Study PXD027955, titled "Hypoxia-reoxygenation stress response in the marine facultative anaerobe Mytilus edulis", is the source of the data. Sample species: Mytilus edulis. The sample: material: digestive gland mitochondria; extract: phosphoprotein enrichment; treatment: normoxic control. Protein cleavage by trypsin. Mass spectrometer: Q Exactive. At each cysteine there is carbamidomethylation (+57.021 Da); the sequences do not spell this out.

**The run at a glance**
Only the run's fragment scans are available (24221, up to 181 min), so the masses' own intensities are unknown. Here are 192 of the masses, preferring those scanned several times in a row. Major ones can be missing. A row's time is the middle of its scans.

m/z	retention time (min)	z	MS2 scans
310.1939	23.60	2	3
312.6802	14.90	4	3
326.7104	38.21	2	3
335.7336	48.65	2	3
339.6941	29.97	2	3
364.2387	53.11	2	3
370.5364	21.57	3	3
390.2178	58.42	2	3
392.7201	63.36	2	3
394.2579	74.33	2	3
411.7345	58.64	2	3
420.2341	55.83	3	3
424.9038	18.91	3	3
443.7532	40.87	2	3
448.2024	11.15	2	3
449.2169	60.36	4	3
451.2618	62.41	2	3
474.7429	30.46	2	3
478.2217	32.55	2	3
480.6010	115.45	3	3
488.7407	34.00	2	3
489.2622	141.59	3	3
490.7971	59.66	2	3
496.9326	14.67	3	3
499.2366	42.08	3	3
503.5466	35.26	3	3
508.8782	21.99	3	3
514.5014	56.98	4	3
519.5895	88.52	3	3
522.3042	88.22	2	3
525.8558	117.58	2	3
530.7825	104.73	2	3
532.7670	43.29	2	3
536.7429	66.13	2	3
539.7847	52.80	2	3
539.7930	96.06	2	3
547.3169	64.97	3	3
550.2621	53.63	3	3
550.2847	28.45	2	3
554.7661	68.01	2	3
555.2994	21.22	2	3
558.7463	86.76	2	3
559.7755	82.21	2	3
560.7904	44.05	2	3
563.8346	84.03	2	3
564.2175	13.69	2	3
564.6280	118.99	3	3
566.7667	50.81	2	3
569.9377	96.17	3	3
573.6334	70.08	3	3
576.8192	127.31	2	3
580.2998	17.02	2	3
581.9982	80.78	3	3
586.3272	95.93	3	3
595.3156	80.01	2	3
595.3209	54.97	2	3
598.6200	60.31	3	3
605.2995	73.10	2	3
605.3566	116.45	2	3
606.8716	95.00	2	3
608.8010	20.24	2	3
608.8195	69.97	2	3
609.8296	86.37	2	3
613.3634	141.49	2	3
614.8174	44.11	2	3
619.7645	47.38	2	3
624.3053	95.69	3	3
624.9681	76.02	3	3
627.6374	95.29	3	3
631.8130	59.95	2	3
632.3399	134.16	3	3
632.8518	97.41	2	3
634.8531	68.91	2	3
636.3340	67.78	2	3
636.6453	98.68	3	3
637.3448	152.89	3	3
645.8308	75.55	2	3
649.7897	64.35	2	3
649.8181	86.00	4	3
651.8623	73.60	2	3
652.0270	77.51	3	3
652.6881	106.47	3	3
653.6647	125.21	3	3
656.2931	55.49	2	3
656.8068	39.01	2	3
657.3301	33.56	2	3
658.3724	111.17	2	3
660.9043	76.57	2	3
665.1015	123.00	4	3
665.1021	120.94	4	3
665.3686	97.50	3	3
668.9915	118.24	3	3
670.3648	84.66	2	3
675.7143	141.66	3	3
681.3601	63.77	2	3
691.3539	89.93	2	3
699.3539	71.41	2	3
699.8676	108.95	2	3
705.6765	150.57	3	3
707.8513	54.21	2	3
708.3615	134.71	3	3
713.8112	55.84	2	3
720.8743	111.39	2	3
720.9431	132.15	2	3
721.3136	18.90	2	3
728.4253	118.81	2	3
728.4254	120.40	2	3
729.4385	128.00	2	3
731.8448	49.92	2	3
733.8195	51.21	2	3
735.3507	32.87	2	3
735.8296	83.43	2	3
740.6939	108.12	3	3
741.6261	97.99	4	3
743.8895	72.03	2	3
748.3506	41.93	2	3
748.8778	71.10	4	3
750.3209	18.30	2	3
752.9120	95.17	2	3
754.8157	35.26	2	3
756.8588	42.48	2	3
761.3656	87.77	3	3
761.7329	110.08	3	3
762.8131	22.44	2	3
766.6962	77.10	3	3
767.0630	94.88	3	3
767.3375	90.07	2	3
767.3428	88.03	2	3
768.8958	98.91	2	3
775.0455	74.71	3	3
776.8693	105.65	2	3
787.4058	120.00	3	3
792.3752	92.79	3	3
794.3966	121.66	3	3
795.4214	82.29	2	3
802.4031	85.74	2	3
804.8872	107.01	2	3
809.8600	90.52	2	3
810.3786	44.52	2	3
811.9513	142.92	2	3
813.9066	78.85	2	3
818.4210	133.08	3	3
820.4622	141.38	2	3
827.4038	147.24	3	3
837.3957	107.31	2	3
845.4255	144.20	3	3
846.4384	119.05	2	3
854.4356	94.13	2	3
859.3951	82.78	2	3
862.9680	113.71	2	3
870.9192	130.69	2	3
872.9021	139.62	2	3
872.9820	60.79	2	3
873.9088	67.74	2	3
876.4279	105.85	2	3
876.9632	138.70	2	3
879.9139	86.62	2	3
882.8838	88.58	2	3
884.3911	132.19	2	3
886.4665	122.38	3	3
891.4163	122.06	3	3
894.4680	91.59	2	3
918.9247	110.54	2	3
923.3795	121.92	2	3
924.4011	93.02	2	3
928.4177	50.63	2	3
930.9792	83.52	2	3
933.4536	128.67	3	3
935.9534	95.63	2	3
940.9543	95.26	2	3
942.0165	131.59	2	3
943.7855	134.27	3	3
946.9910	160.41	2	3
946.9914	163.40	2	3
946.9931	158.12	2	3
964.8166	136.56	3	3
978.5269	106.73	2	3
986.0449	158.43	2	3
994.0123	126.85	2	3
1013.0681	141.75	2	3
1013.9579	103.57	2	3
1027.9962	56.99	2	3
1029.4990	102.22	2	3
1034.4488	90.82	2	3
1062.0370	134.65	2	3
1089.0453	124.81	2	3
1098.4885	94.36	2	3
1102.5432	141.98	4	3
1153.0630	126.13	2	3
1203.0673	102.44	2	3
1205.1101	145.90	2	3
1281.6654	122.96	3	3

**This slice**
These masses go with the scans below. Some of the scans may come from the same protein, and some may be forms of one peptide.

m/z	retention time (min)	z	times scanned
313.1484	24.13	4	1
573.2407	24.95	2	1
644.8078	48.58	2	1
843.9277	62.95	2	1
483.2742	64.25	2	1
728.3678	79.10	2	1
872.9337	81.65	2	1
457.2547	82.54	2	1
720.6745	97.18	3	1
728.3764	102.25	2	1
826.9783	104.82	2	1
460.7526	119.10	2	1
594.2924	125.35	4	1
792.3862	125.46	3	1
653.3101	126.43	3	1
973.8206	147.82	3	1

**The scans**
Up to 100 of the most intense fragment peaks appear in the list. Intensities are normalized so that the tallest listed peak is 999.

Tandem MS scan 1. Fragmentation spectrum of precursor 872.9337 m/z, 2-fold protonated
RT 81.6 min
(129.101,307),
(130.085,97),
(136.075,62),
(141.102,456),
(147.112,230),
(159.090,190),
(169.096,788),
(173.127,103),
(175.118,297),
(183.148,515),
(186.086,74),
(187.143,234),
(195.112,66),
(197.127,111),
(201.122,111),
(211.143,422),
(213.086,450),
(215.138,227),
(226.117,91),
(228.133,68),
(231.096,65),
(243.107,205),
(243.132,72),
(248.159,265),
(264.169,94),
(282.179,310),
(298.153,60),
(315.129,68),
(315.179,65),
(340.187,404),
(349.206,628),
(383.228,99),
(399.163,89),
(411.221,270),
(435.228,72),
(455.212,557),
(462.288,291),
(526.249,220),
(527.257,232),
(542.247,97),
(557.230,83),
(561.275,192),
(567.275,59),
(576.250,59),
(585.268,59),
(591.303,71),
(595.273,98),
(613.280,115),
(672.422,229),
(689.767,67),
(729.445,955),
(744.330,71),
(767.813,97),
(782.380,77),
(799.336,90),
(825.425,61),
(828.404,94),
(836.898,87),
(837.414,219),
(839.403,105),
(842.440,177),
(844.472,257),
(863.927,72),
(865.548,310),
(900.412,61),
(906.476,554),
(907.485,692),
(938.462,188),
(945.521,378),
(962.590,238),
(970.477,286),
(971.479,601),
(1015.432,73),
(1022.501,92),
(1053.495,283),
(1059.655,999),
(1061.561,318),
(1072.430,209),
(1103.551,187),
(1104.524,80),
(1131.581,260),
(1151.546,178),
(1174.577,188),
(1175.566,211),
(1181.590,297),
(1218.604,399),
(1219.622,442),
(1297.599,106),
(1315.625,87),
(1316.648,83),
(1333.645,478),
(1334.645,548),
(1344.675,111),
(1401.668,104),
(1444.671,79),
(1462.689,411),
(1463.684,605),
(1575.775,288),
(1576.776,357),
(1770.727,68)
Hits:
#1 APLEDSADTDGPLLTTK picked at isotope +1 | 0.99
Protein: receptor protein-tyrosine kinase (MEDL_3471, A0A8S3PYB7)
Annotated peaks:
ion	m/z
y1	147.112
y2	248.159
y3	349.206
y4	462.288
y6	672.422
y7	729.445
y8	844.472
y9	945.521
y11	1131.581
y12	1218.604
y13	1333.645
y14	1462.689
y15	1575.775
y16++	836.898
b2	169.096
b3	282.179
b4	411.221
b5	526.249
b6	613.280
b8	799.336
b10	1015.432
b11	1072.430
y1-H2O	129.101
y1-NH3	130.085
y13-H2O	1315.625
y14-H2O	1444.671
y16-NH3++	828.404
b3-H2O	264.169
b6-H2O	595.273
a2	141.102
a4	383.228
precursor-NH3++	863.927
int PLE	340.187
int PLED	455.212
b5 isotope	527.257
y13 isotope	1334.645
y14 isotope	1463.684
y15 isotope	1576.776

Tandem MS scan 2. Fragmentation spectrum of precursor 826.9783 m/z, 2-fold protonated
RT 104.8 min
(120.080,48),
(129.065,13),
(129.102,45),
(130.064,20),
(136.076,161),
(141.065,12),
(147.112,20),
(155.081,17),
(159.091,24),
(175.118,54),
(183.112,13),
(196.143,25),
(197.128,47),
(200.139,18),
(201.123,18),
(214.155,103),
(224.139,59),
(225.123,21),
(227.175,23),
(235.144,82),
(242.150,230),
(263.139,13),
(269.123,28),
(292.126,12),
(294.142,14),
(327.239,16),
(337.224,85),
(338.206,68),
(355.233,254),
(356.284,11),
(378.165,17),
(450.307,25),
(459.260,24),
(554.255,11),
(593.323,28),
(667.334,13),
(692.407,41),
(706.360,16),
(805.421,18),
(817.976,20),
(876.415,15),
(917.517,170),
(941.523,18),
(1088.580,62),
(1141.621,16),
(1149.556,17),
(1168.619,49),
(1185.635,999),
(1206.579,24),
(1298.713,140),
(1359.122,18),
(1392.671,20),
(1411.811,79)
Hits:
#1 QLLLPGNPQGTFLVR | 0.99
Protein: Tyrosine-protein kinase (MEDL_53516, A0A8S3U615)
Annotated peaks:
ion	m/z
y1	175.118
y6	692.407
y8	917.517
y8++	459.260
y10	1088.580
y11	1185.635
y11++	593.323
y12	1298.713
y13	1411.811
b2	242.150
b3	355.233
y11-NH3	1168.619
b2-H2O	224.139
b2-NH3	225.123
b3-H2O	337.224
b3-NH3	338.206
b4-H2O	450.307
a2	214.155
a3	327.239
precursor-H2O++	817.976
int PG	155.081
int LL	227.175
int PGN	269.123
imm F	120.080

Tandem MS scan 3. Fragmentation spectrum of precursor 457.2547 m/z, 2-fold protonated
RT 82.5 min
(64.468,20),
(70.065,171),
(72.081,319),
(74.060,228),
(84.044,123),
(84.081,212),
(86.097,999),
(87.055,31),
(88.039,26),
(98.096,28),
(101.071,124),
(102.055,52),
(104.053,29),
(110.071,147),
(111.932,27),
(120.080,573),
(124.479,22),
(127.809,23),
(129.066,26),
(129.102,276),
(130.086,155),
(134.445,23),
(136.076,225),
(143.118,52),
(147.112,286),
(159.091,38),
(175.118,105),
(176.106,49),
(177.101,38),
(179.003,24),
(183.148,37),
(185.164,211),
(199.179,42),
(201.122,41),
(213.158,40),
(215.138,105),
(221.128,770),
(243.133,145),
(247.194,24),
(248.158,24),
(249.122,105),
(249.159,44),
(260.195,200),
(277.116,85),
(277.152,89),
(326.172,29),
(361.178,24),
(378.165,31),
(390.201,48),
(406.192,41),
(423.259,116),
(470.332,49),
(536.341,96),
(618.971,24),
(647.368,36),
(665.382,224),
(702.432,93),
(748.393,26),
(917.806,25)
Hits:
#1 TFEIYLK | 0.85
#2 TFELYLK | 0.10
Protein: dolichyl-diphosphooligosaccharide--protein glycotransferase (MEDL_23348, A0A8S3RIK5)
Annotated peaks for the leading candidate:
ion	m/z
y1	147.112
y2	260.195
y3	423.259
y4	536.341
y5	665.382
b2	249.122
b3	378.165
y1-H2O	129.102
y1-NH3	130.086
y5-H2O	647.368
a1	74.060
a2	221.128
int EI-CO	215.138
int EI	243.133
int IY-CO	249.159
int FE	277.116
int IY	277.152
int FEI	390.201
int EIY	406.192
imm E-H2O	84.044
imm K-NH3	84.081
imm L/I	86.097
imm E	102.055
imm F	120.080
imm Y	136.076

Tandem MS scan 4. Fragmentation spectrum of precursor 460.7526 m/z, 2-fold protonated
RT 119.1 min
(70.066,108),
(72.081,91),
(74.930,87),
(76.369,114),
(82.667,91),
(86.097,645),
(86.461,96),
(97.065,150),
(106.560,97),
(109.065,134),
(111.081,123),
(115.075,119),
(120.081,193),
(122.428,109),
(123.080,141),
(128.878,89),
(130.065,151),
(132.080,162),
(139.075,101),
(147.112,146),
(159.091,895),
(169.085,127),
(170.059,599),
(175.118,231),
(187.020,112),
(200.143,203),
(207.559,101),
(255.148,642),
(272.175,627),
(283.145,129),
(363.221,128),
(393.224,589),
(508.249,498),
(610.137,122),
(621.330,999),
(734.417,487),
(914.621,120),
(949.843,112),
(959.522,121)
Hits:
#1 WLIDAFR | 0.99
Protein: COR domain-containing protein (MEDL_53546, A0A8S3U529) (or a close relative)
Annotated peaks:
ion	m/z
y1	175.118
y3	393.224
y4	508.249
y5	621.330
y6	734.417
a2	272.175
imm L/I	86.097
imm F	120.081
imm W	159.091

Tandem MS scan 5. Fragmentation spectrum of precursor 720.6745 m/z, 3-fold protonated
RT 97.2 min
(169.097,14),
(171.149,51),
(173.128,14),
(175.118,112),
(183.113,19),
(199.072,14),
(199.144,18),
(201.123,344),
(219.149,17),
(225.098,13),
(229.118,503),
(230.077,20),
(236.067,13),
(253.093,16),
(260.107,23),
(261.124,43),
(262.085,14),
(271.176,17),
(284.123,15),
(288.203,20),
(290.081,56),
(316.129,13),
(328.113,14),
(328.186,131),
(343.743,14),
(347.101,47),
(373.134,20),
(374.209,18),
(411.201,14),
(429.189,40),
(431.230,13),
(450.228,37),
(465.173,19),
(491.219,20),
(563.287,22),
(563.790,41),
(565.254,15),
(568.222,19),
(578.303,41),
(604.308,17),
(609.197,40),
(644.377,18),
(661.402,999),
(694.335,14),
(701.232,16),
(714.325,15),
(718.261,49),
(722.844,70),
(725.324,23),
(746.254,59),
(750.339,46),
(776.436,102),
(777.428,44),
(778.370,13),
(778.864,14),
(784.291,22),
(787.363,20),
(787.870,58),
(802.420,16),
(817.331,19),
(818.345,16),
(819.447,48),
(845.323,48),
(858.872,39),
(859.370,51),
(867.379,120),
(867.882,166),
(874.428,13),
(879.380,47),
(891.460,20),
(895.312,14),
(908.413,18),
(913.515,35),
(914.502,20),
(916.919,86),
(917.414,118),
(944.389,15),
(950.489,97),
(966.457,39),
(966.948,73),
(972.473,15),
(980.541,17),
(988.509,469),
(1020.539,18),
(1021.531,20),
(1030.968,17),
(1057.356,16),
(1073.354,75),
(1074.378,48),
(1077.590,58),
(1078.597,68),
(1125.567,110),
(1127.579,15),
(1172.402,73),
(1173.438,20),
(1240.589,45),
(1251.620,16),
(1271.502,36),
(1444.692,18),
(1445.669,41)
Hits:
#1 VEVVCEGFDHPDDPYILR | 0.99
Protein: Store-operated calcium entry-associated regulatory factor (MEDL_8623, A0A8S3QI98)
Annotated peaks:
ion	m/z
y1	175.118
y2	288.203
y5	661.402
y6	776.436
y7	891.460
y8	988.509
y9	1125.567
y9++	563.287
y10	1240.589
y11++	694.335
y12	1444.692
y12++	722.844
y13++	787.363
y14++	867.379
y15++	916.919
y16++	966.457
y17++	1030.968
b2	229.118
b3	328.186
y2-NH3	271.176
y5-NH3	644.377
y7-NH3	874.428
y12-NH3++	714.325
y13-H2O++	778.370
y13-NH3++	778.864
y14-NH3++	858.872
y15-NH3++	908.413
a2	201.123
int VV-CO	171.149
int VV	199.144
int DH-CO	225.098
int DH	253.093
int VC	260.107
int PY	261.124
int CE-CO	262.085
int CE	290.081
int PDD	328.113
int CEG	347.101
int PYI	374.209
int DHPD	465.173
y14-NH3++ isotope	859.370
y14++ isotope	867.882
y15++ isotope	917.414

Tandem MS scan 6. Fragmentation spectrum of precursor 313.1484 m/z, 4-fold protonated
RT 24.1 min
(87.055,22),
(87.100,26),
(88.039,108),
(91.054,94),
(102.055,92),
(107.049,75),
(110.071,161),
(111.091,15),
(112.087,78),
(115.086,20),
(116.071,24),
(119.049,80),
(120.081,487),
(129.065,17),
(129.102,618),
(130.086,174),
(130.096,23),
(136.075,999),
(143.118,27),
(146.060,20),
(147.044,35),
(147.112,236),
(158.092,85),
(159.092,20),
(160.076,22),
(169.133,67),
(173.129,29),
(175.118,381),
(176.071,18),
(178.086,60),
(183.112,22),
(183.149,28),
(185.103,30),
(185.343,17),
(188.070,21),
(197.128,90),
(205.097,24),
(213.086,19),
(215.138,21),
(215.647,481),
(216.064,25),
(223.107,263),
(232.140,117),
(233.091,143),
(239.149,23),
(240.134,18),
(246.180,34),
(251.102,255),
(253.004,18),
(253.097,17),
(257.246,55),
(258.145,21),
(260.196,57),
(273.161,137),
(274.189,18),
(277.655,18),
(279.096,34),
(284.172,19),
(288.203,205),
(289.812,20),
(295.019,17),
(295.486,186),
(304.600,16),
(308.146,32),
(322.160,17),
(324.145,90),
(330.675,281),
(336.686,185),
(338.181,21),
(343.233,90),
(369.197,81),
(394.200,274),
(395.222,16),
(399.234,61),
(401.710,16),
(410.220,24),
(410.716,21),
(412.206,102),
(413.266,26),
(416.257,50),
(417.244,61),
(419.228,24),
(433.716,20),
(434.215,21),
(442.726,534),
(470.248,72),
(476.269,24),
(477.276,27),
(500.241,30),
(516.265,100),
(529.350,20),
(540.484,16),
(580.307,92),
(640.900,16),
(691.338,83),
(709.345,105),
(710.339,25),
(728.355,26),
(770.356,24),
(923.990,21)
Hits:
#1 SYDPDRFHGR | 0.99
Protein: Phosphatidylinositol 3,4,5-trisphosphate 3-phosphatase and dual-specificity protein phosphatase PTEN (MEDL_31416, A0A8S3SBM2)
Annotated peaks:
ion	m/z
y1	175.118
y2	232.140
y3	369.197
y3++	185.103
y4	516.265
y5++	336.686
y6++	394.200
y7++	442.726
y7+++	295.486
y8++	500.241
b2	251.102
y1-NH3	158.092
y7-NH3++	434.215
b2-H2O	233.091
a2	223.107
int DP	213.086
int YD	279.096
int PDRFHG	710.339
imm D	88.039
imm H	110.071
imm R-NH3	112.087
imm F	120.081
imm Y	136.075

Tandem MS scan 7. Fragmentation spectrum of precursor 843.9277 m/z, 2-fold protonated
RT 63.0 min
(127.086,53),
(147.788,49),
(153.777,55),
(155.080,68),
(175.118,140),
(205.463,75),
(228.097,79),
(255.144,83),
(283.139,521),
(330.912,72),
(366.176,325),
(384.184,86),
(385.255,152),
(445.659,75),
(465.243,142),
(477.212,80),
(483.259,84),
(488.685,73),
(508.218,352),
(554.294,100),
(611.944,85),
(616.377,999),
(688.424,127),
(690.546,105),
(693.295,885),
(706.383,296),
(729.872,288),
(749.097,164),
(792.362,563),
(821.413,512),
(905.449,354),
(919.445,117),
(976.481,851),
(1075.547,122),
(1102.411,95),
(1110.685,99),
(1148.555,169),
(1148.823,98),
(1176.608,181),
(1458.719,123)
Hits:
#1 VEPGQTVALVGQSGCGK | 0.99
Protein: ABCB1 (MEDL_34698, A0A8S3SN35)
Annotated peaks:
ion	m/z
y5	508.218
y7	693.295
y8	792.362
y9	905.449
y10	976.481
y11	1075.547
y12	1176.608
y15	1458.719
y15++	729.872
int PG-CO	127.086
int PG	155.080
int PGQ	283.139
int PGQT	384.184
int PGQTVA	554.294

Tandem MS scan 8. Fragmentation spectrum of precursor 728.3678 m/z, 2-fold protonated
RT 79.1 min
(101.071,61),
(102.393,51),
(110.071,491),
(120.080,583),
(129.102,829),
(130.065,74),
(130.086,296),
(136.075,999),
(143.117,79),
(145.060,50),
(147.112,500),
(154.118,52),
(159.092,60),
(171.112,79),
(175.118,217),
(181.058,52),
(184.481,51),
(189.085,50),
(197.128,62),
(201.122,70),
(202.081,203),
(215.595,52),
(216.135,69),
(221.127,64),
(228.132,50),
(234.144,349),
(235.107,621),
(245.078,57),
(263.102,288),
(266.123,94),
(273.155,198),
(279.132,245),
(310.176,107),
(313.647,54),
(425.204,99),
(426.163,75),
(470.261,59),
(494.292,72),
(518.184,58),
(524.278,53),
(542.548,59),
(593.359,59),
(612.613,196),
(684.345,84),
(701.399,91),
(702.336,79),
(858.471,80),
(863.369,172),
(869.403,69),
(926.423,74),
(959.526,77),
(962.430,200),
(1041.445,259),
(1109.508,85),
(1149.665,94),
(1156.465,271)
Hits:
#1 DFYATHQVFLSK | 0.99
Protein: COR domain-containing protein (MEDL_53546, A0A8S3U529)
Annotated peaks:
ion	m/z
y1	147.112
y2	234.144
y4	494.292
y5	593.359
y7	858.471
y8	959.526
b2	263.102
b3	426.163
b7	863.369
b8	962.430
b9	1109.508
y1-H2O	129.102
y1-NH3	130.086
y2-H2O	216.135
a2	235.107
int LS	201.122
int QV	228.132
int HQ	266.123
imm Q	101.071
imm H	110.071
imm F	120.080
imm Y	136.075

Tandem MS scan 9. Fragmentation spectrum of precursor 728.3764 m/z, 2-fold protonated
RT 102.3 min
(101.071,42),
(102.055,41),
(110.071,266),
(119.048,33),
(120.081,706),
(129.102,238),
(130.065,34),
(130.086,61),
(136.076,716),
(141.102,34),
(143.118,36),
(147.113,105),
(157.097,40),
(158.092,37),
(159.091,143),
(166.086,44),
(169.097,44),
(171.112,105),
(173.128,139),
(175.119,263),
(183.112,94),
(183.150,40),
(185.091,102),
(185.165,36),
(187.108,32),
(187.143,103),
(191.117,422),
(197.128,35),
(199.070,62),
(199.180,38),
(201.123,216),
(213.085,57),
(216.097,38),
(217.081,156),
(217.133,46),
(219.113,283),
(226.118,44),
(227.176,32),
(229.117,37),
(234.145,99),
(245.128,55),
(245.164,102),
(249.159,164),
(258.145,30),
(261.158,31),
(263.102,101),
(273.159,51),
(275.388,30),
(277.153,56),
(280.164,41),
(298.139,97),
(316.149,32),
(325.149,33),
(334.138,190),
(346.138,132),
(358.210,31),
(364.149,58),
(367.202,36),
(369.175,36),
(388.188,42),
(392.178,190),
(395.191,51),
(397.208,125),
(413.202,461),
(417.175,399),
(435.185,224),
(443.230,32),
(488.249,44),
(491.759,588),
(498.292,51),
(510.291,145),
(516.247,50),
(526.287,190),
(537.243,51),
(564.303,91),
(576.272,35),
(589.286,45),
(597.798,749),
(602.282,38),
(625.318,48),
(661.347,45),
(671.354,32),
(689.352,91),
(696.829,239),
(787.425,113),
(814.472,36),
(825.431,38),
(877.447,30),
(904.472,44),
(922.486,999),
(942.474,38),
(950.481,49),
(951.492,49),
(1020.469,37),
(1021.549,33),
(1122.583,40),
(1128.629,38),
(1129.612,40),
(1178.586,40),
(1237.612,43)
Hits:
#1 AFDTVPSIDIYSK | 0.90
Protein: ABCB1 (MEDL_34698, A0A8S3SN35)
Annotated peaks:
ion	m/z
y1	147.113
y2	234.145
y3	397.208
y4	510.291
y5	625.318
y7	825.431
y8	922.486
y9	1021.549
y11	1237.612
b2	219.113
b3	334.138
b4	435.185
y1-H2O	129.102
y1-NH3	130.086
y8-H2O	904.472
b4-H2O	417.175
b5-H2O	516.247
a2	191.117
int DTV-H2O	298.139
int DTV	316.149
int FDT-H2O	346.138
int FDT	364.149
int DIY	392.178
int DTVP	413.202
int PSIDI	526.287
int PSIDIY	689.352
imm F	120.081
imm Y	136.076

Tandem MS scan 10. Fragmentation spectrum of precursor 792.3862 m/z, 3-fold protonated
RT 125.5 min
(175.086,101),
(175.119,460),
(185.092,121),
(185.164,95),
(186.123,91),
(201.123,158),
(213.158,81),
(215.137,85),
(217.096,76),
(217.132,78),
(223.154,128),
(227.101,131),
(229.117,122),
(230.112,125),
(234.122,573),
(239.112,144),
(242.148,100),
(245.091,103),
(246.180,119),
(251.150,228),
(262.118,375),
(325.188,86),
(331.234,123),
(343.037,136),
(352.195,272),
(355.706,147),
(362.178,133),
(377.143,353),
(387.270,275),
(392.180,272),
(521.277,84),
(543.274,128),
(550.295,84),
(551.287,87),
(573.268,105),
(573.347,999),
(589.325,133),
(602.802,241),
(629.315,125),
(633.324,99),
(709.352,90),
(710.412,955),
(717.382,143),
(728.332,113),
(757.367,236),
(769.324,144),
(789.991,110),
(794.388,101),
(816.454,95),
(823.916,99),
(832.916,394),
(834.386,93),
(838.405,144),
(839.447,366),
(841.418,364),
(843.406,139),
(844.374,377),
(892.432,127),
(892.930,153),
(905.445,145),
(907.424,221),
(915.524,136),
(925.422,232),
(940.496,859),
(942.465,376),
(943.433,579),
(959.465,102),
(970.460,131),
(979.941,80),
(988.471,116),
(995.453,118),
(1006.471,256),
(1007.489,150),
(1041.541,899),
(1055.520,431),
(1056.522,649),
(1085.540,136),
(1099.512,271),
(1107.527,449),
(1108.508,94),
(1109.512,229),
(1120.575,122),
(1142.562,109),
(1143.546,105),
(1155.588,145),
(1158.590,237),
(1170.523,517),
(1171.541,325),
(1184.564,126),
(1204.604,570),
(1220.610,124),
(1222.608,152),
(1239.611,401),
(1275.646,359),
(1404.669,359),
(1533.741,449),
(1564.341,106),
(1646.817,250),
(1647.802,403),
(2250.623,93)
Hits:
#1 NFDLTHLEEAYTTEHWLVR picked at isotope +1 | 0.99
Protein: dolichyl-diphosphooligosaccharide--protein glycotransferase (MEDL_23348, A0A8S3RIK5)
Annotated peaks:
ion	m/z
y1	175.119
y3	387.270
y4	573.347
y5	710.412
y5++	355.706
y6	839.447
y7	940.496
y8	1041.541
y8++	521.277
y9	1204.604
y9++	602.802
y10	1275.646
y11	1404.669
y12	1533.741
y13	1646.817
y13++	823.916
y14++	892.432
b2	262.118
b3	377.143
b6	728.332
b7	841.418
b8	970.460
b9	1099.512
b10	1170.523
y10-H2O++	629.315
b2-NH3	245.091
b5-H2O	573.268
a2	234.122
a8	942.465
int LV-CO	185.164
int DL-CO	201.123
int LV	213.158
int LT	215.137
int HL-CO	223.154
int DL	229.117
int TH	239.112
int HL	251.150
int LTH	352.195
y14++ isotope	892.930

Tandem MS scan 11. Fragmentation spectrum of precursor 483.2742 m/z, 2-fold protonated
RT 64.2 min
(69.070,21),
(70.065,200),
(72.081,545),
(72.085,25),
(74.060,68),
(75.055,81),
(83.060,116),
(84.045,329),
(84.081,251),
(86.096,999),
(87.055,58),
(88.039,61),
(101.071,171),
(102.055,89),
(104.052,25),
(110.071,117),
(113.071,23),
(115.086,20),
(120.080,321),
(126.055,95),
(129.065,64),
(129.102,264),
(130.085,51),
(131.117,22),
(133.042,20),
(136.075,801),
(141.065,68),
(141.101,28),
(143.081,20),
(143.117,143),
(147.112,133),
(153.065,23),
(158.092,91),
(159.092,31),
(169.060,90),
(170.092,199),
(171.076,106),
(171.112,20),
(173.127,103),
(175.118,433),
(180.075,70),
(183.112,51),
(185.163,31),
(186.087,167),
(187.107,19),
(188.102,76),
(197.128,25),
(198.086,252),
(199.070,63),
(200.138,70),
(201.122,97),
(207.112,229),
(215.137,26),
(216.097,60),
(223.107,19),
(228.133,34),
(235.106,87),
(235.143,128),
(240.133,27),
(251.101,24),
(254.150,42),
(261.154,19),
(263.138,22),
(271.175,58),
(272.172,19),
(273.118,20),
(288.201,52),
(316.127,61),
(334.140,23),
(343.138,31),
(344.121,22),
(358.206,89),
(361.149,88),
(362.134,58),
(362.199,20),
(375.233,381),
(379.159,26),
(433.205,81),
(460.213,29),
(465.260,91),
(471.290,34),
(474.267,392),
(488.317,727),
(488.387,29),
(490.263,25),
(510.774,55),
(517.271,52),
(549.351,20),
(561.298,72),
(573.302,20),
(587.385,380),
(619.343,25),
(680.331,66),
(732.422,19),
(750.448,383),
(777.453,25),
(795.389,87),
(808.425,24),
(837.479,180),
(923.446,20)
Hits:
#1 QSYVLSIR | 0.99
Protein: Tyrosine-protein kinase (MEDL_53516, A0A8S3U615)
Annotated peaks:
ion	m/z
y1	175.118
y2	288.201
y3	375.233
y4	488.317
y5	587.385
y6	750.448
y7	837.479
b2	216.097
b3	379.159
y1-NH3	158.092
y2-NH3	271.175
y3-NH3	358.206
y4-NH3	471.290
b2-H2O	198.086
b2-NH3	199.070
b3-H2O	361.149
b3-NH3	362.134
b4-H2O	460.213
b5-H2O	573.302
a1	101.071
a2	188.102
precursor-H2O++	474.267
int LS-CO	173.127
int LS-H2O	183.112
int LS	201.122
int SY-CO	223.107
int YV-CO	235.143
int SY	251.101
int YV	263.138
imm V	72.081
imm Q-NH3	84.045
imm L/I	86.096
imm Y	136.075

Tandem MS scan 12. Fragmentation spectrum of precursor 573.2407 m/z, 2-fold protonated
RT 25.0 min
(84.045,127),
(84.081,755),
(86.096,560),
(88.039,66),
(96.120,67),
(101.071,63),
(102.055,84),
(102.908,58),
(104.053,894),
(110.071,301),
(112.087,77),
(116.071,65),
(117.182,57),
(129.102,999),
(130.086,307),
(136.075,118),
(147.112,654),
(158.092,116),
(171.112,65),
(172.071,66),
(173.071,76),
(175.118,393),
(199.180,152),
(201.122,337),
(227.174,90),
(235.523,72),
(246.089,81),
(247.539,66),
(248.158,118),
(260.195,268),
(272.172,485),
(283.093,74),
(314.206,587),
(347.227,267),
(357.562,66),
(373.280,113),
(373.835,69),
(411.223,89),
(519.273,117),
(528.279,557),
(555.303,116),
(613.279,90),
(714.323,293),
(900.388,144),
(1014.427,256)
Hits:
#1 MNGETSDYTK | 0.99
Protein: receptor protein-tyrosine kinase (MEDL_3471, A0A8S3PYB7)
Annotated peaks:
ion	m/z
y1	147.112
y2	248.158
y3	411.223
y5	613.279
y6	714.323
y8	900.388
y9	1014.427
b2	246.089
y1-H2O	129.102
y1-NH3	130.086
imm E-H2O	84.045
imm K-NH3	84.081
imm D	88.039
imm E	102.055
imm M	104.053
imm Y	136.075

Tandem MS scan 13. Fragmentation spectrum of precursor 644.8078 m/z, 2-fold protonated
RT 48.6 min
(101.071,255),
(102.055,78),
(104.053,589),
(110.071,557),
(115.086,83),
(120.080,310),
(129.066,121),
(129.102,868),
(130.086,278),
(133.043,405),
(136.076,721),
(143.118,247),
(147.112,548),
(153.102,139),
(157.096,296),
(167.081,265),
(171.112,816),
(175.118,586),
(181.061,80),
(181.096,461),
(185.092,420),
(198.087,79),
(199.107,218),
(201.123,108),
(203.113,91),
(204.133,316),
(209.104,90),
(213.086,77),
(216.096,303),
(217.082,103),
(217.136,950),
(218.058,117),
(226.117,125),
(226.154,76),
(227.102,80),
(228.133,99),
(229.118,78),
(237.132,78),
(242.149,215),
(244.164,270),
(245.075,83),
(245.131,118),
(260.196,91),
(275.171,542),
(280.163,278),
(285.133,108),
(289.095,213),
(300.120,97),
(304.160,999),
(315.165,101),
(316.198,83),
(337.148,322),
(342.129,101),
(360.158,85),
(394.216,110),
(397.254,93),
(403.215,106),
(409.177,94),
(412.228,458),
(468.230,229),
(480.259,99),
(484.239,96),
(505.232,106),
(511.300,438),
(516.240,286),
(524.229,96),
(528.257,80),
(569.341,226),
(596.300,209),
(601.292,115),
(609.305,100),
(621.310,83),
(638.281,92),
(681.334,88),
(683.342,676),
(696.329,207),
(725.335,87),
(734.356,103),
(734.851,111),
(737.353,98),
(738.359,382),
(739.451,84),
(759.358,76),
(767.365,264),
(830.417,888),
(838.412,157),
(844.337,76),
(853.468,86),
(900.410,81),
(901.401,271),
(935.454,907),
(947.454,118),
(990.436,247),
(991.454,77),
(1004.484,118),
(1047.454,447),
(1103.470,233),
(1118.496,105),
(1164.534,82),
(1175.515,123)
Hits:
#1 LGAGCFGDVHAGK | 0.99
Protein: Tyrosine-protein kinase (MEDL_53516, A0A8S3U615)
Annotated peaks:
ion	m/z
y1	147.112
y2	204.133
y3	275.171
y4	412.228
y5	511.300
y7	683.342
y8	830.417
y9	990.436
y10	1047.454
y10++	524.229
y11	1118.496
y12	1175.515
b2	171.112
b3	242.149
y1-H2O	129.102
y1-NH3	130.086
y4-H2O	394.216
y6-NH3	609.305
b2-H2O	153.102
a2	143.118
int AGC	289.095
imm H	110.071
imm F	120.080
imm C(cam)	133.043

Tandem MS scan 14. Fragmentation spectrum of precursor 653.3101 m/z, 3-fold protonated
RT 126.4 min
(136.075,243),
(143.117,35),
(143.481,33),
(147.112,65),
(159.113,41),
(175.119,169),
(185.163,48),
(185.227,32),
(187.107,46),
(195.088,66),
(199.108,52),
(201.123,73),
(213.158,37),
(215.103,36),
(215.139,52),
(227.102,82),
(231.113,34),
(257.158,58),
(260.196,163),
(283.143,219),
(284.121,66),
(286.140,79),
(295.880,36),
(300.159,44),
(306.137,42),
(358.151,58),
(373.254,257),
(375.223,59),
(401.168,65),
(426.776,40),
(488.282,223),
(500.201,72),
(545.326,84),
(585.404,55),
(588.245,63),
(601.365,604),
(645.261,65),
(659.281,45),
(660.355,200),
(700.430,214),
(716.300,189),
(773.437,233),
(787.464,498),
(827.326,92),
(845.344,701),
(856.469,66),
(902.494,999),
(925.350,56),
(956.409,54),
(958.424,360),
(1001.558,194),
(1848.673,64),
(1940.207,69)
Hits:
#1 FYDPESGEIM[Oxidation]IDGIDIK | 0.90
Protein: ABCB1 (MEDL_34698, A0A8S3SN35)
Annotated peaks:
ion	m/z
y1	147.112
y2	260.196
y3	375.223
y5	545.326
y6	660.355
y7	773.437
b8	925.350
y8-CH4SO	856.469
a2	283.143
imm Y	136.075
Apparently also in the isolation window: GHYTEGAELVDSVLDVVR [z=3] - y1 175.119, b2 195.088, b3 358.151, y3 373.254, y4 488.282, y5 601.365, b6 645.261, y6 700.430, b7 716.300, y7 787.464, b8 845.344, y8 902.494, b9 958.424, y9 1001.558

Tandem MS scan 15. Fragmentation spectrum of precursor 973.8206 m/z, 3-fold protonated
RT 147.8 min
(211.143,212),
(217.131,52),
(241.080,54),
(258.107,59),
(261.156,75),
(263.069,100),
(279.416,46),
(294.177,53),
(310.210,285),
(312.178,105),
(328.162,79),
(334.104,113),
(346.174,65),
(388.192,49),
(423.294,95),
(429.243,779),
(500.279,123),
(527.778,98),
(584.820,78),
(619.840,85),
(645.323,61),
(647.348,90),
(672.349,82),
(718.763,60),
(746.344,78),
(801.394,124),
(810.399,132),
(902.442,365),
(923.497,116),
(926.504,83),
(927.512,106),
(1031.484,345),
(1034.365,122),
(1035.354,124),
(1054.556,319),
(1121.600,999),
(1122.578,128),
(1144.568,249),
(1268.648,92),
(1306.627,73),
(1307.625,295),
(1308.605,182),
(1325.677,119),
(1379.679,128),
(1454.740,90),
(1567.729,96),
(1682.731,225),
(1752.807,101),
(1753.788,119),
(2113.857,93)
Hits:
#1 LPVIVDM[Oxidation]AAQIADGMAYLETENFVHR | 0.99
Protein: Tyrosine-protein kinase (MEDL_53516, A0A8S3U615)
Annotated peaks:
ion	m/z
y2	312.178
y5	672.349
y6	801.394
y7	902.442
y8	1031.484
y9	1144.568
y10	1307.625
b2	211.143
b3	310.210
b4	423.294
b9	926.504
b10	1054.556
y12-H2O++	746.344
int DM[Oxidation]A	334.104

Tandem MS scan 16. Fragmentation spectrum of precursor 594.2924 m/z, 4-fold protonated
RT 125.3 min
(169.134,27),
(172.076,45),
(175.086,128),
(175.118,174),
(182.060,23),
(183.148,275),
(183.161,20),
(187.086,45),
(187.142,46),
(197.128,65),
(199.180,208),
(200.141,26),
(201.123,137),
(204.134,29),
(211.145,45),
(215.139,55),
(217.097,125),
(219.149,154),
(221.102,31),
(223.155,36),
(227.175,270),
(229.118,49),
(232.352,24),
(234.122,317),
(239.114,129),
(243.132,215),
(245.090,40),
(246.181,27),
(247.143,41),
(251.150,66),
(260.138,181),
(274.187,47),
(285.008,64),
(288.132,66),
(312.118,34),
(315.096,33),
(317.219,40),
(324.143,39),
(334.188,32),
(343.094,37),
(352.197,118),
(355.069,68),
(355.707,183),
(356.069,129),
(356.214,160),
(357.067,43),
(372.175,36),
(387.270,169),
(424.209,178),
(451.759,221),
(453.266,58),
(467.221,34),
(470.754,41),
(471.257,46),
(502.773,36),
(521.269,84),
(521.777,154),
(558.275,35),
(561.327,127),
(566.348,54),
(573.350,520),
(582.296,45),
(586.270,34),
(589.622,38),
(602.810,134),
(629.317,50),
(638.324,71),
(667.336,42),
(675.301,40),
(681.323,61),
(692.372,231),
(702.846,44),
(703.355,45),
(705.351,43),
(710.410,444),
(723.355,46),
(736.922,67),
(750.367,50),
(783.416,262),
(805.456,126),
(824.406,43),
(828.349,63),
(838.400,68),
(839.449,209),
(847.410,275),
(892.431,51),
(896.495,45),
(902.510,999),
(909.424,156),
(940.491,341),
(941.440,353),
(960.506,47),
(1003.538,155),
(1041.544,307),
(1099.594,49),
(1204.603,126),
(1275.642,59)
Hits:
#1 NFDLTHLEEAYTTEHWLVR | 0.99
Protein: dolichyl-diphosphooligosaccharide--protein glycotransferase (MEDL_23348, A0A8S3RIK5)
Annotated peaks:
ion	m/z
y1	175.118
y2	274.187
y3	387.270
y4	573.350
y5	710.410
y5++	355.707
y6	839.449
y7	940.491
y7++	470.754
y8	1041.544
y8++	521.269
y9	1204.603
y9++	602.810
y10	1275.642
y10++	638.324
y11++	702.846
y14++	892.431
y10-H2O++	629.317
b2-NH3	245.090
a2	234.122
int LTH-H2O	334.188
int LTH	352.197
int LEE	372.175
int DLTH	467.221
y7++ isotope	471.257

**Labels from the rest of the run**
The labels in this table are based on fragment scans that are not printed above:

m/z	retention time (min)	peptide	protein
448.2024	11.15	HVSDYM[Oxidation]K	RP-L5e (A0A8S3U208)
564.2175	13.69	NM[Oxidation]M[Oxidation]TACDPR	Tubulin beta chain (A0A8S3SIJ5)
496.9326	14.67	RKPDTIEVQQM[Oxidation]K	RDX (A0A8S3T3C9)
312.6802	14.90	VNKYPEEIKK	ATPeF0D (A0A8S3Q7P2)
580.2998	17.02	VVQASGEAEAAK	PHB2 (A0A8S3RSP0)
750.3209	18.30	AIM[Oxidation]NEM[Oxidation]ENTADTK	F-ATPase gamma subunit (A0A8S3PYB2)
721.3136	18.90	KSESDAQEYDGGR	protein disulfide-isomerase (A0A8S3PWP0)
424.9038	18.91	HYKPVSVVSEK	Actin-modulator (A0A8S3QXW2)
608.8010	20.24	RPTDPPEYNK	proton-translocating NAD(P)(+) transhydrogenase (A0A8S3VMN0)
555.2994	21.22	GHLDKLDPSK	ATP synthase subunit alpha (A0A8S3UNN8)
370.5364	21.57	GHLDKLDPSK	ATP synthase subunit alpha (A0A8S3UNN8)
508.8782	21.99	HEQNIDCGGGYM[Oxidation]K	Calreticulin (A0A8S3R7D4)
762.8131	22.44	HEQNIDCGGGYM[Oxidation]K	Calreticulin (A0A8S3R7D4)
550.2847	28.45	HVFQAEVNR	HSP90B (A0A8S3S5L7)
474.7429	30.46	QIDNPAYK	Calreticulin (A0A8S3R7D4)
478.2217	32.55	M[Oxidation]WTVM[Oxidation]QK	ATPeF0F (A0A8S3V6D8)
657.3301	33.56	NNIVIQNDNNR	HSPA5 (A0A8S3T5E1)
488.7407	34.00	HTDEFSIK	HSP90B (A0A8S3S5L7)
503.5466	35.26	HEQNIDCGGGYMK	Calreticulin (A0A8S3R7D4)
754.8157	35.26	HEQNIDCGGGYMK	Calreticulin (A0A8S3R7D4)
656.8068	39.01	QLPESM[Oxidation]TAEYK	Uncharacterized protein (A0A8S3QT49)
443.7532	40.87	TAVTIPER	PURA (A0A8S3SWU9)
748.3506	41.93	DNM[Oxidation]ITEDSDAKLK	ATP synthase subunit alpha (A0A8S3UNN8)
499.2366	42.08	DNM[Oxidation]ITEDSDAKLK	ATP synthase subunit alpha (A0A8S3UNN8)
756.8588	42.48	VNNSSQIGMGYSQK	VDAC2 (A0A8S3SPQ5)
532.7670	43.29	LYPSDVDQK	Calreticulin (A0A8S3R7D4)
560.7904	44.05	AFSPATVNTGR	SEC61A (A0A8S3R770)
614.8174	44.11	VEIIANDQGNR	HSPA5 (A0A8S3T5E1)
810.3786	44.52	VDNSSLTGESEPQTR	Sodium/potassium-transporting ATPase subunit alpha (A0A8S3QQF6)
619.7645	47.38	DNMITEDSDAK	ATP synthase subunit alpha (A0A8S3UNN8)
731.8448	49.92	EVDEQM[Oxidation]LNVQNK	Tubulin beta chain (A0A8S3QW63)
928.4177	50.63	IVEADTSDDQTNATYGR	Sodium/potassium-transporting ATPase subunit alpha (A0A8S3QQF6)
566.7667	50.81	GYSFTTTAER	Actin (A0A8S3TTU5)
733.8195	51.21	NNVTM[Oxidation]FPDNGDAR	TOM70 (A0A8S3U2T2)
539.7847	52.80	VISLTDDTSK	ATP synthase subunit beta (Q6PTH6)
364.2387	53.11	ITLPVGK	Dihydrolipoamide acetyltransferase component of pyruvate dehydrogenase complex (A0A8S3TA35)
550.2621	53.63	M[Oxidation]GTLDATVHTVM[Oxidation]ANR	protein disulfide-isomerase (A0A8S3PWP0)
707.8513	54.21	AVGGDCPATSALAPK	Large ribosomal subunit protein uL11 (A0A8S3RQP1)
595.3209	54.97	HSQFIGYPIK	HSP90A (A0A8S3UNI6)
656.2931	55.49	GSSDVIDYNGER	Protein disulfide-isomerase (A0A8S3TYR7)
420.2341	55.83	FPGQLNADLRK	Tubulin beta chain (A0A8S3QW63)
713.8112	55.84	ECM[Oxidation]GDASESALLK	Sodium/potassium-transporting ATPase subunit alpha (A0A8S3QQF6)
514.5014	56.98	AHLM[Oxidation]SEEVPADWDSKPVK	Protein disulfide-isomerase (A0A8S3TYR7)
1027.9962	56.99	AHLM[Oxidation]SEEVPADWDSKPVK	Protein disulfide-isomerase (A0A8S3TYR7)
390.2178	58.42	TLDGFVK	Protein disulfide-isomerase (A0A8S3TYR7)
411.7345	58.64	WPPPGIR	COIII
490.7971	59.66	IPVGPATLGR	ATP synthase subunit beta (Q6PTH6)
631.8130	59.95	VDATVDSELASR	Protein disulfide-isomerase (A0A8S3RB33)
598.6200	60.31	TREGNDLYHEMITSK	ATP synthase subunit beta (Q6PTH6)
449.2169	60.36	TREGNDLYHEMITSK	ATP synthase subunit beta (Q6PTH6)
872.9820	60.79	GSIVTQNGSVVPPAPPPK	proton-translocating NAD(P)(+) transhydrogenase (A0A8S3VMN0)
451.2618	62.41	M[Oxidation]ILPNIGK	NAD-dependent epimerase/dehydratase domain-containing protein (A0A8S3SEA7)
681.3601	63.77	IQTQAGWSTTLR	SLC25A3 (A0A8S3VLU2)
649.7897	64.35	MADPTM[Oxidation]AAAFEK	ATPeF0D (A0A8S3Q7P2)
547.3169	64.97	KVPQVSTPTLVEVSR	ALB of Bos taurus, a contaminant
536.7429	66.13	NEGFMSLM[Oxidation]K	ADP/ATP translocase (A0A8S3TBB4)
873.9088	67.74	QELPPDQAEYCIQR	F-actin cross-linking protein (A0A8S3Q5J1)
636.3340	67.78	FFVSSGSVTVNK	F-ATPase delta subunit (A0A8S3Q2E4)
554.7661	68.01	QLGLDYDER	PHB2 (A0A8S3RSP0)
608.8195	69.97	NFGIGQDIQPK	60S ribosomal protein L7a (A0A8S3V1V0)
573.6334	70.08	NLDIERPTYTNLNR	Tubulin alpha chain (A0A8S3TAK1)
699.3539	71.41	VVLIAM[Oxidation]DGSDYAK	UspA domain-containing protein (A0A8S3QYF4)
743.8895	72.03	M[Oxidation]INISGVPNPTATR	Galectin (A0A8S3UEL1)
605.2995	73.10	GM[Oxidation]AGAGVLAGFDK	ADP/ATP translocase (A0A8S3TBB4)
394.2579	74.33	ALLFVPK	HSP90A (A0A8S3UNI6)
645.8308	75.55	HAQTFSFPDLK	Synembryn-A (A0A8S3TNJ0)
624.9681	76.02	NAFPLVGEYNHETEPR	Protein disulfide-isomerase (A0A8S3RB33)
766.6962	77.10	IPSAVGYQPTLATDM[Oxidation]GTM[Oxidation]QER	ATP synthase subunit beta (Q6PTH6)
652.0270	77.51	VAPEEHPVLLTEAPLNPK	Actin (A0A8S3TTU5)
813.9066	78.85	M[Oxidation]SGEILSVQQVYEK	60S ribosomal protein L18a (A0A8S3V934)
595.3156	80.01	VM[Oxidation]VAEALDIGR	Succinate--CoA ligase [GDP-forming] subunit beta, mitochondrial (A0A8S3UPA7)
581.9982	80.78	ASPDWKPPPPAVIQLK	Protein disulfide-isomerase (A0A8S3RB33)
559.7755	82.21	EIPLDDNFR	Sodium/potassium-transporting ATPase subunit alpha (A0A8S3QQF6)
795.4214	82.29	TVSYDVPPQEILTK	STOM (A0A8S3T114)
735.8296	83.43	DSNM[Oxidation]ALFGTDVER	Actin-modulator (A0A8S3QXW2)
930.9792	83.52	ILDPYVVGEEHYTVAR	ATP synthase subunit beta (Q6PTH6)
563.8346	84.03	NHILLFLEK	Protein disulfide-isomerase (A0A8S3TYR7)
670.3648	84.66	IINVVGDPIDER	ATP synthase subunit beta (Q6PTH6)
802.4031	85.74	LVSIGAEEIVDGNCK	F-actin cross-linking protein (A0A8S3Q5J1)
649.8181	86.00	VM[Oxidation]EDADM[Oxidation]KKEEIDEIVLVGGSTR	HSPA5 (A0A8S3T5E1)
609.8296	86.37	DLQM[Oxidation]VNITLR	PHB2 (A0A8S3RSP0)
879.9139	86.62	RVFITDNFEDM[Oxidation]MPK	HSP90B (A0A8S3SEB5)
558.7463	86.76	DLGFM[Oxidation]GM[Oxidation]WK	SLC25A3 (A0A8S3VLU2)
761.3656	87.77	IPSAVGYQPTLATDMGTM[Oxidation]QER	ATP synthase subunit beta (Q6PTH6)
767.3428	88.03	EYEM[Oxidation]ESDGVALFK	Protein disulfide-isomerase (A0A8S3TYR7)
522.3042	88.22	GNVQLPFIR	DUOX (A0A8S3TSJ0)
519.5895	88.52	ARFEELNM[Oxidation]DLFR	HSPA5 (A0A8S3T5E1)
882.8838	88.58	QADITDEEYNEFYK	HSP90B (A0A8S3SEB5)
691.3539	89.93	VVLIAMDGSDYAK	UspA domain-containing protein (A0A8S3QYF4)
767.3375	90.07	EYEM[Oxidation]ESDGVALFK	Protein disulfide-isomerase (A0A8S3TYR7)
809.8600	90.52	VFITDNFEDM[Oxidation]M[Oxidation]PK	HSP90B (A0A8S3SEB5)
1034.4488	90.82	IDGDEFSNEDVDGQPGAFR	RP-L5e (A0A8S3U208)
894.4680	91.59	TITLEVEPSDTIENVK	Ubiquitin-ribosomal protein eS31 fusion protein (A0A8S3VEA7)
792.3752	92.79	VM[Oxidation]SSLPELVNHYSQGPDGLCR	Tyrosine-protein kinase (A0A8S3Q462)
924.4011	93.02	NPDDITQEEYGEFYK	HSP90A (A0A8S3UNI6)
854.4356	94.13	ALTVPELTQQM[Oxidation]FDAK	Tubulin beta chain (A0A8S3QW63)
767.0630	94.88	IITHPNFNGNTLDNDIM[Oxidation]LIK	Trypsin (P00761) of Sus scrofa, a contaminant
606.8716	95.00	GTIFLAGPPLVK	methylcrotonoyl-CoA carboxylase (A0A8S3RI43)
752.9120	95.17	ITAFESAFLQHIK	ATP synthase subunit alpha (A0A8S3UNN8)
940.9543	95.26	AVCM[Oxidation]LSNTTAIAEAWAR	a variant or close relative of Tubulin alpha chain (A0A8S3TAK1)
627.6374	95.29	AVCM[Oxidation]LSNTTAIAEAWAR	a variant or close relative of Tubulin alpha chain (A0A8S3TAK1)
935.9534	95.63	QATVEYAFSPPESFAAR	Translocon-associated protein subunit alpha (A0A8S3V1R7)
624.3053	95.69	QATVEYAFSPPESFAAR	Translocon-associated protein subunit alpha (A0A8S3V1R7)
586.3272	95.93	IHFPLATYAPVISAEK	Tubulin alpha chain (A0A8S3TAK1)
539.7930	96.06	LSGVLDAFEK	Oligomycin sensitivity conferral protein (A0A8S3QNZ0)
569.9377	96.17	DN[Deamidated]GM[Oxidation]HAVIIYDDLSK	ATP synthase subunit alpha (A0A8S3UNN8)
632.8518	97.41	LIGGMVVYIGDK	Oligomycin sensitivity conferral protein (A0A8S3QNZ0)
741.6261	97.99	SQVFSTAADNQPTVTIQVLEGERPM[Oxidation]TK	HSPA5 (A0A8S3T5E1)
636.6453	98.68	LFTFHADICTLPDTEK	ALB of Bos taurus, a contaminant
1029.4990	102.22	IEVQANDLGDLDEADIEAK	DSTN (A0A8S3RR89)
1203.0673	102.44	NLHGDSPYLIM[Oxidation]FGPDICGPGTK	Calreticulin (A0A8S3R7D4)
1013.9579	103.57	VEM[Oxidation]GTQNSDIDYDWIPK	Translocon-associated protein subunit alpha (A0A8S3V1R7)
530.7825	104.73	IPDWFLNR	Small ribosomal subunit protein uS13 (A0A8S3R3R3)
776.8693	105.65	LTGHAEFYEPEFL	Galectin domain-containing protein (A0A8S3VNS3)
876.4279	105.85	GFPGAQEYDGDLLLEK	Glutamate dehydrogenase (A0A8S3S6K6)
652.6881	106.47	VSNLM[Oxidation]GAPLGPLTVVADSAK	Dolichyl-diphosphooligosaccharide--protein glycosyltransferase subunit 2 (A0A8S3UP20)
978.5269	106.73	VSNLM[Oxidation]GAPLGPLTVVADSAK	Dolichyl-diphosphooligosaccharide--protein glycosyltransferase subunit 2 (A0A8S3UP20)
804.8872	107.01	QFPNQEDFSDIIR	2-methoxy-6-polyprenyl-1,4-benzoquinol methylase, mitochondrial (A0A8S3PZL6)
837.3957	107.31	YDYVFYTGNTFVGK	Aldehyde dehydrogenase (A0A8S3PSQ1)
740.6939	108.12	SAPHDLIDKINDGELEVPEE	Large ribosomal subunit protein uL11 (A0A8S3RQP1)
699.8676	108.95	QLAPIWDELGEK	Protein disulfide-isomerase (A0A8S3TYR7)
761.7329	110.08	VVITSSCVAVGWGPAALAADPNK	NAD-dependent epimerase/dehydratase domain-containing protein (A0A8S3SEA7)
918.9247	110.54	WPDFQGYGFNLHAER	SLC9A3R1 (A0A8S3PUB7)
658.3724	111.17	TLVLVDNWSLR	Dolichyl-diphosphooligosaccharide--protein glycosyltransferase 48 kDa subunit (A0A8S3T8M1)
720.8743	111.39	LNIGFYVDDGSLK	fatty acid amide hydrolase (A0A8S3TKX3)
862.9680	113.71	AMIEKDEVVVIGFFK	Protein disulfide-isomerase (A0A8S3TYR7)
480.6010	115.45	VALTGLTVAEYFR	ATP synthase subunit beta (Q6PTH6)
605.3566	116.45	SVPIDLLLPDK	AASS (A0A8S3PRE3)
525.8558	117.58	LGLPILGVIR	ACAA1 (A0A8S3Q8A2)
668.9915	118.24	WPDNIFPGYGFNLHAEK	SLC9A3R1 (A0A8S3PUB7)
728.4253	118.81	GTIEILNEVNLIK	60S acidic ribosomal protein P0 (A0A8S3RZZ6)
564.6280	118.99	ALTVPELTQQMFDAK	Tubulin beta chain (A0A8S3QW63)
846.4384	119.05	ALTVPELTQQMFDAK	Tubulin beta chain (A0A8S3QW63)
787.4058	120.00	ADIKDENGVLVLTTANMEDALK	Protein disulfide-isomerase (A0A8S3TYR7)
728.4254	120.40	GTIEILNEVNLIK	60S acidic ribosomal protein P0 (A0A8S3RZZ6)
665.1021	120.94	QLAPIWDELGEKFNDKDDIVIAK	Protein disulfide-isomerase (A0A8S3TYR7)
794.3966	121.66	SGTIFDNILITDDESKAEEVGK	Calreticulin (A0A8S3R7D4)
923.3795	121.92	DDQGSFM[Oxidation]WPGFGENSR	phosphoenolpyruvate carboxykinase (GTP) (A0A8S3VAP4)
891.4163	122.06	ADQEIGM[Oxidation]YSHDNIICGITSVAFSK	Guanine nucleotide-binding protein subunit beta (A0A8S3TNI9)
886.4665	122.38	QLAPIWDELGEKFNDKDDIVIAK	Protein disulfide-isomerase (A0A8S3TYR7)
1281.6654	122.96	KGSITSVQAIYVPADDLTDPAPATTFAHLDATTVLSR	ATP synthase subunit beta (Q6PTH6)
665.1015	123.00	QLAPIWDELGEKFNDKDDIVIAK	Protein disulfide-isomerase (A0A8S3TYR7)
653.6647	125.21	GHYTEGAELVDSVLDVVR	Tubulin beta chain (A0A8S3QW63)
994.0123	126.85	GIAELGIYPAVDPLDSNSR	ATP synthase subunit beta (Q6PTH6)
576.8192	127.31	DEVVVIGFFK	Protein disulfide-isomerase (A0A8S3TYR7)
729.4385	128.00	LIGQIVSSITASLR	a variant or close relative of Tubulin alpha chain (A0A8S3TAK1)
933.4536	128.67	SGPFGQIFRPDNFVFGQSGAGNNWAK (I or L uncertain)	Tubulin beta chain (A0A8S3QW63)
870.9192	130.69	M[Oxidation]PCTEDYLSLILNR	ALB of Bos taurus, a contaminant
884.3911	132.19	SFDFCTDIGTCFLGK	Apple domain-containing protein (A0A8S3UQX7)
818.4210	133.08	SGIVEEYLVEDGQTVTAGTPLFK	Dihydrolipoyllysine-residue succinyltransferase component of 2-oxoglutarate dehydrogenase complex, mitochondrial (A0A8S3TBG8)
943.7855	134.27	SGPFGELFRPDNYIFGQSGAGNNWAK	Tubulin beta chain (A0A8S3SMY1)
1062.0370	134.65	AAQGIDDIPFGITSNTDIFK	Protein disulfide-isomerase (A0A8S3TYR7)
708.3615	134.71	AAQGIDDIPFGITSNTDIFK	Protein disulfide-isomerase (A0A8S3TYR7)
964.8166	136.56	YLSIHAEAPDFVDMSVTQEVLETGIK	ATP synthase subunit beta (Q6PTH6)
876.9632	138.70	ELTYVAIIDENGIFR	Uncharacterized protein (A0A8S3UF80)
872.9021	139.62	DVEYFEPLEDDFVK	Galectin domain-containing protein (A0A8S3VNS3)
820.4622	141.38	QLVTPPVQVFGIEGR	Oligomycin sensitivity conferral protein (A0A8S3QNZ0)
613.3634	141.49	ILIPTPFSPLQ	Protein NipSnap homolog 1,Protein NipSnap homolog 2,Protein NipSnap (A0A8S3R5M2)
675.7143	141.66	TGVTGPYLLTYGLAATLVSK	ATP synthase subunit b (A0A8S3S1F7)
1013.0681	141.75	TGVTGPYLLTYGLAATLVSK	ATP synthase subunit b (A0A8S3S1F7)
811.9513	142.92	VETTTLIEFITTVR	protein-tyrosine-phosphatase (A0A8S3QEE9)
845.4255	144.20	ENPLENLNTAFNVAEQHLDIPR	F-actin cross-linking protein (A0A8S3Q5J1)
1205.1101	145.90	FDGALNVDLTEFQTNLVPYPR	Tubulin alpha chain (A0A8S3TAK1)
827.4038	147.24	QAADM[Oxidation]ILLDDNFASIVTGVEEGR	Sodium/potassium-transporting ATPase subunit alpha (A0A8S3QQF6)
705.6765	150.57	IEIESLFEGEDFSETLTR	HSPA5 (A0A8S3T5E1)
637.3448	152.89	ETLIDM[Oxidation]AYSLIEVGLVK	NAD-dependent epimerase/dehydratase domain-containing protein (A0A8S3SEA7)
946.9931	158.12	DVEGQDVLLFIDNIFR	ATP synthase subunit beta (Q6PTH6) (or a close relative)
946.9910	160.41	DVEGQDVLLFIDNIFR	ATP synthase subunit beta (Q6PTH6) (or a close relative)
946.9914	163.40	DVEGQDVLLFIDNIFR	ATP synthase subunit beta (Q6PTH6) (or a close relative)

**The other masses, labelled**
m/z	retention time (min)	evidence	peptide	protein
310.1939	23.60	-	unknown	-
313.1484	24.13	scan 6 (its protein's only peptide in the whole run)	SYDPDRFHGR	Phosphatidylinositol 3,4,5-trisphosphate 3-phosphatase and dual-specificity protein phosphatase PTEN (A0A8S3SBM2) (rests on one peptide)
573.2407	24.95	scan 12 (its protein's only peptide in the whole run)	MNGETSDYTK	receptor protein-tyrosine kinase (A0A8S3PYB7) (rests on one peptide)
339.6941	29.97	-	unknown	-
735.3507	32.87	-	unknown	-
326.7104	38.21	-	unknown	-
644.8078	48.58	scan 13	LGAGCFGDVHAGK	Tyrosine-protein kinase (A0A8S3U615)
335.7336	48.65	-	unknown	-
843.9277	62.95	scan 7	VEPGQTVALVGQSGCGK	ABCB1 (A0A8S3SN35)
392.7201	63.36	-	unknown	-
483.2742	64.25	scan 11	QSYVLSIR	Tyrosine-protein kinase (A0A8S3U615)
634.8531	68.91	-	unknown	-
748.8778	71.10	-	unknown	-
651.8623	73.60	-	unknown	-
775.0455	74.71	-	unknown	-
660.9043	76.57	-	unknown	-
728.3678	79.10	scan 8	DFYATHQVFLSK	COR domain-containing protein (A0A8S3U529)
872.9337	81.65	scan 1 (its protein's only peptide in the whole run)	APLEDSADTDGPLLTTK picked at isotope +1	receptor protein-tyrosine kinase (A0A8S3PYB7) (rests on one peptide)
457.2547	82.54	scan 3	TFEIYLK	dolichyl-diphosphooligosaccharide--protein glycotransferase (A0A8S3RIK5)
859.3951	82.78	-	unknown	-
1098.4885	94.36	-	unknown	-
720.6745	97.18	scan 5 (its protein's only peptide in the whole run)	VEVVCEGFDHPDDPYILR	Store-operated calcium entry-associated regulatory factor (A0A8S3QI98) (rests on one peptide)
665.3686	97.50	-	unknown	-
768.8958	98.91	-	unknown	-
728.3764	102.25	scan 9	AFDTVPSIDIYSK	ABCB1 (A0A8S3SN35)
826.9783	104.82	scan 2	QLLLPGNPQGTFLVR	Tyrosine-protein kinase (A0A8S3U615)
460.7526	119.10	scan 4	WLIDAFR	COR domain-containing protein (A0A8S3U529) (or a close relative)
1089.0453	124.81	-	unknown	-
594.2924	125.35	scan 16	NFDLTHLEEAYTTEHWLVR	dolichyl-diphosphooligosaccharide--protein glycotransferase (A0A8S3RIK5)
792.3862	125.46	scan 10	NFDLTHLEEAYTTEHWLVR picked at isotope +1	dolichyl-diphosphooligosaccharide--protein glycotransferase (A0A8S3RIK5)
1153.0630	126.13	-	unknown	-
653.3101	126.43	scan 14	FYDPESGEIM[Oxidation]IDGIDIK	ABCB1 (A0A8S3SN35)
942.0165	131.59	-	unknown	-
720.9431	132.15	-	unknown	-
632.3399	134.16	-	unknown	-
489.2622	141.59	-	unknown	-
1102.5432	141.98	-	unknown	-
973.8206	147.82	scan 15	LPVIVDM[Oxidation]AAQIADGMAYLETENFVHR	Tyrosine-protein kinase (A0A8S3U615)
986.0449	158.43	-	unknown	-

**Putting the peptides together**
- Scans 1 and 12: 2 peptides of receptor protein-tyrosine kinase (MEDL_3471, A0A8S3PYB7). These scans cover residues 628-644 and 835-844 of its 998 residues.
- Scans 2, 11, 13 and 15: 4 peptides of Tyrosine-protein kinase (MEDL_53516, A0A8S3U615). These scans cover residues 135-149, 155-162, 244-256 and 332-357 of its 621 residues.
- Scans 3, 10 and 16: 2 peptides of dolichyl-diphosphooligosaccharide--protein glycotransferase (MEDL_23348, A0A8S3RIK5). These scans cover residues 432-438 and 704-722 of its 777 residues.
- Scans 4 and 8: 2 peptides of COR domain-containing protein (MEDL_53546, A0A8S3U529). These scans cover residues 302-313 and 515-521 of its 774 residues. 1 of the peptides could also come from a close relative.
- Scans 7, 9 and 14: 3 peptides of ABCB1 (MEDL_34698, A0A8S3SN35). These scans cover residues 836-848, 885-901 and 911-927 of its 1102 residues.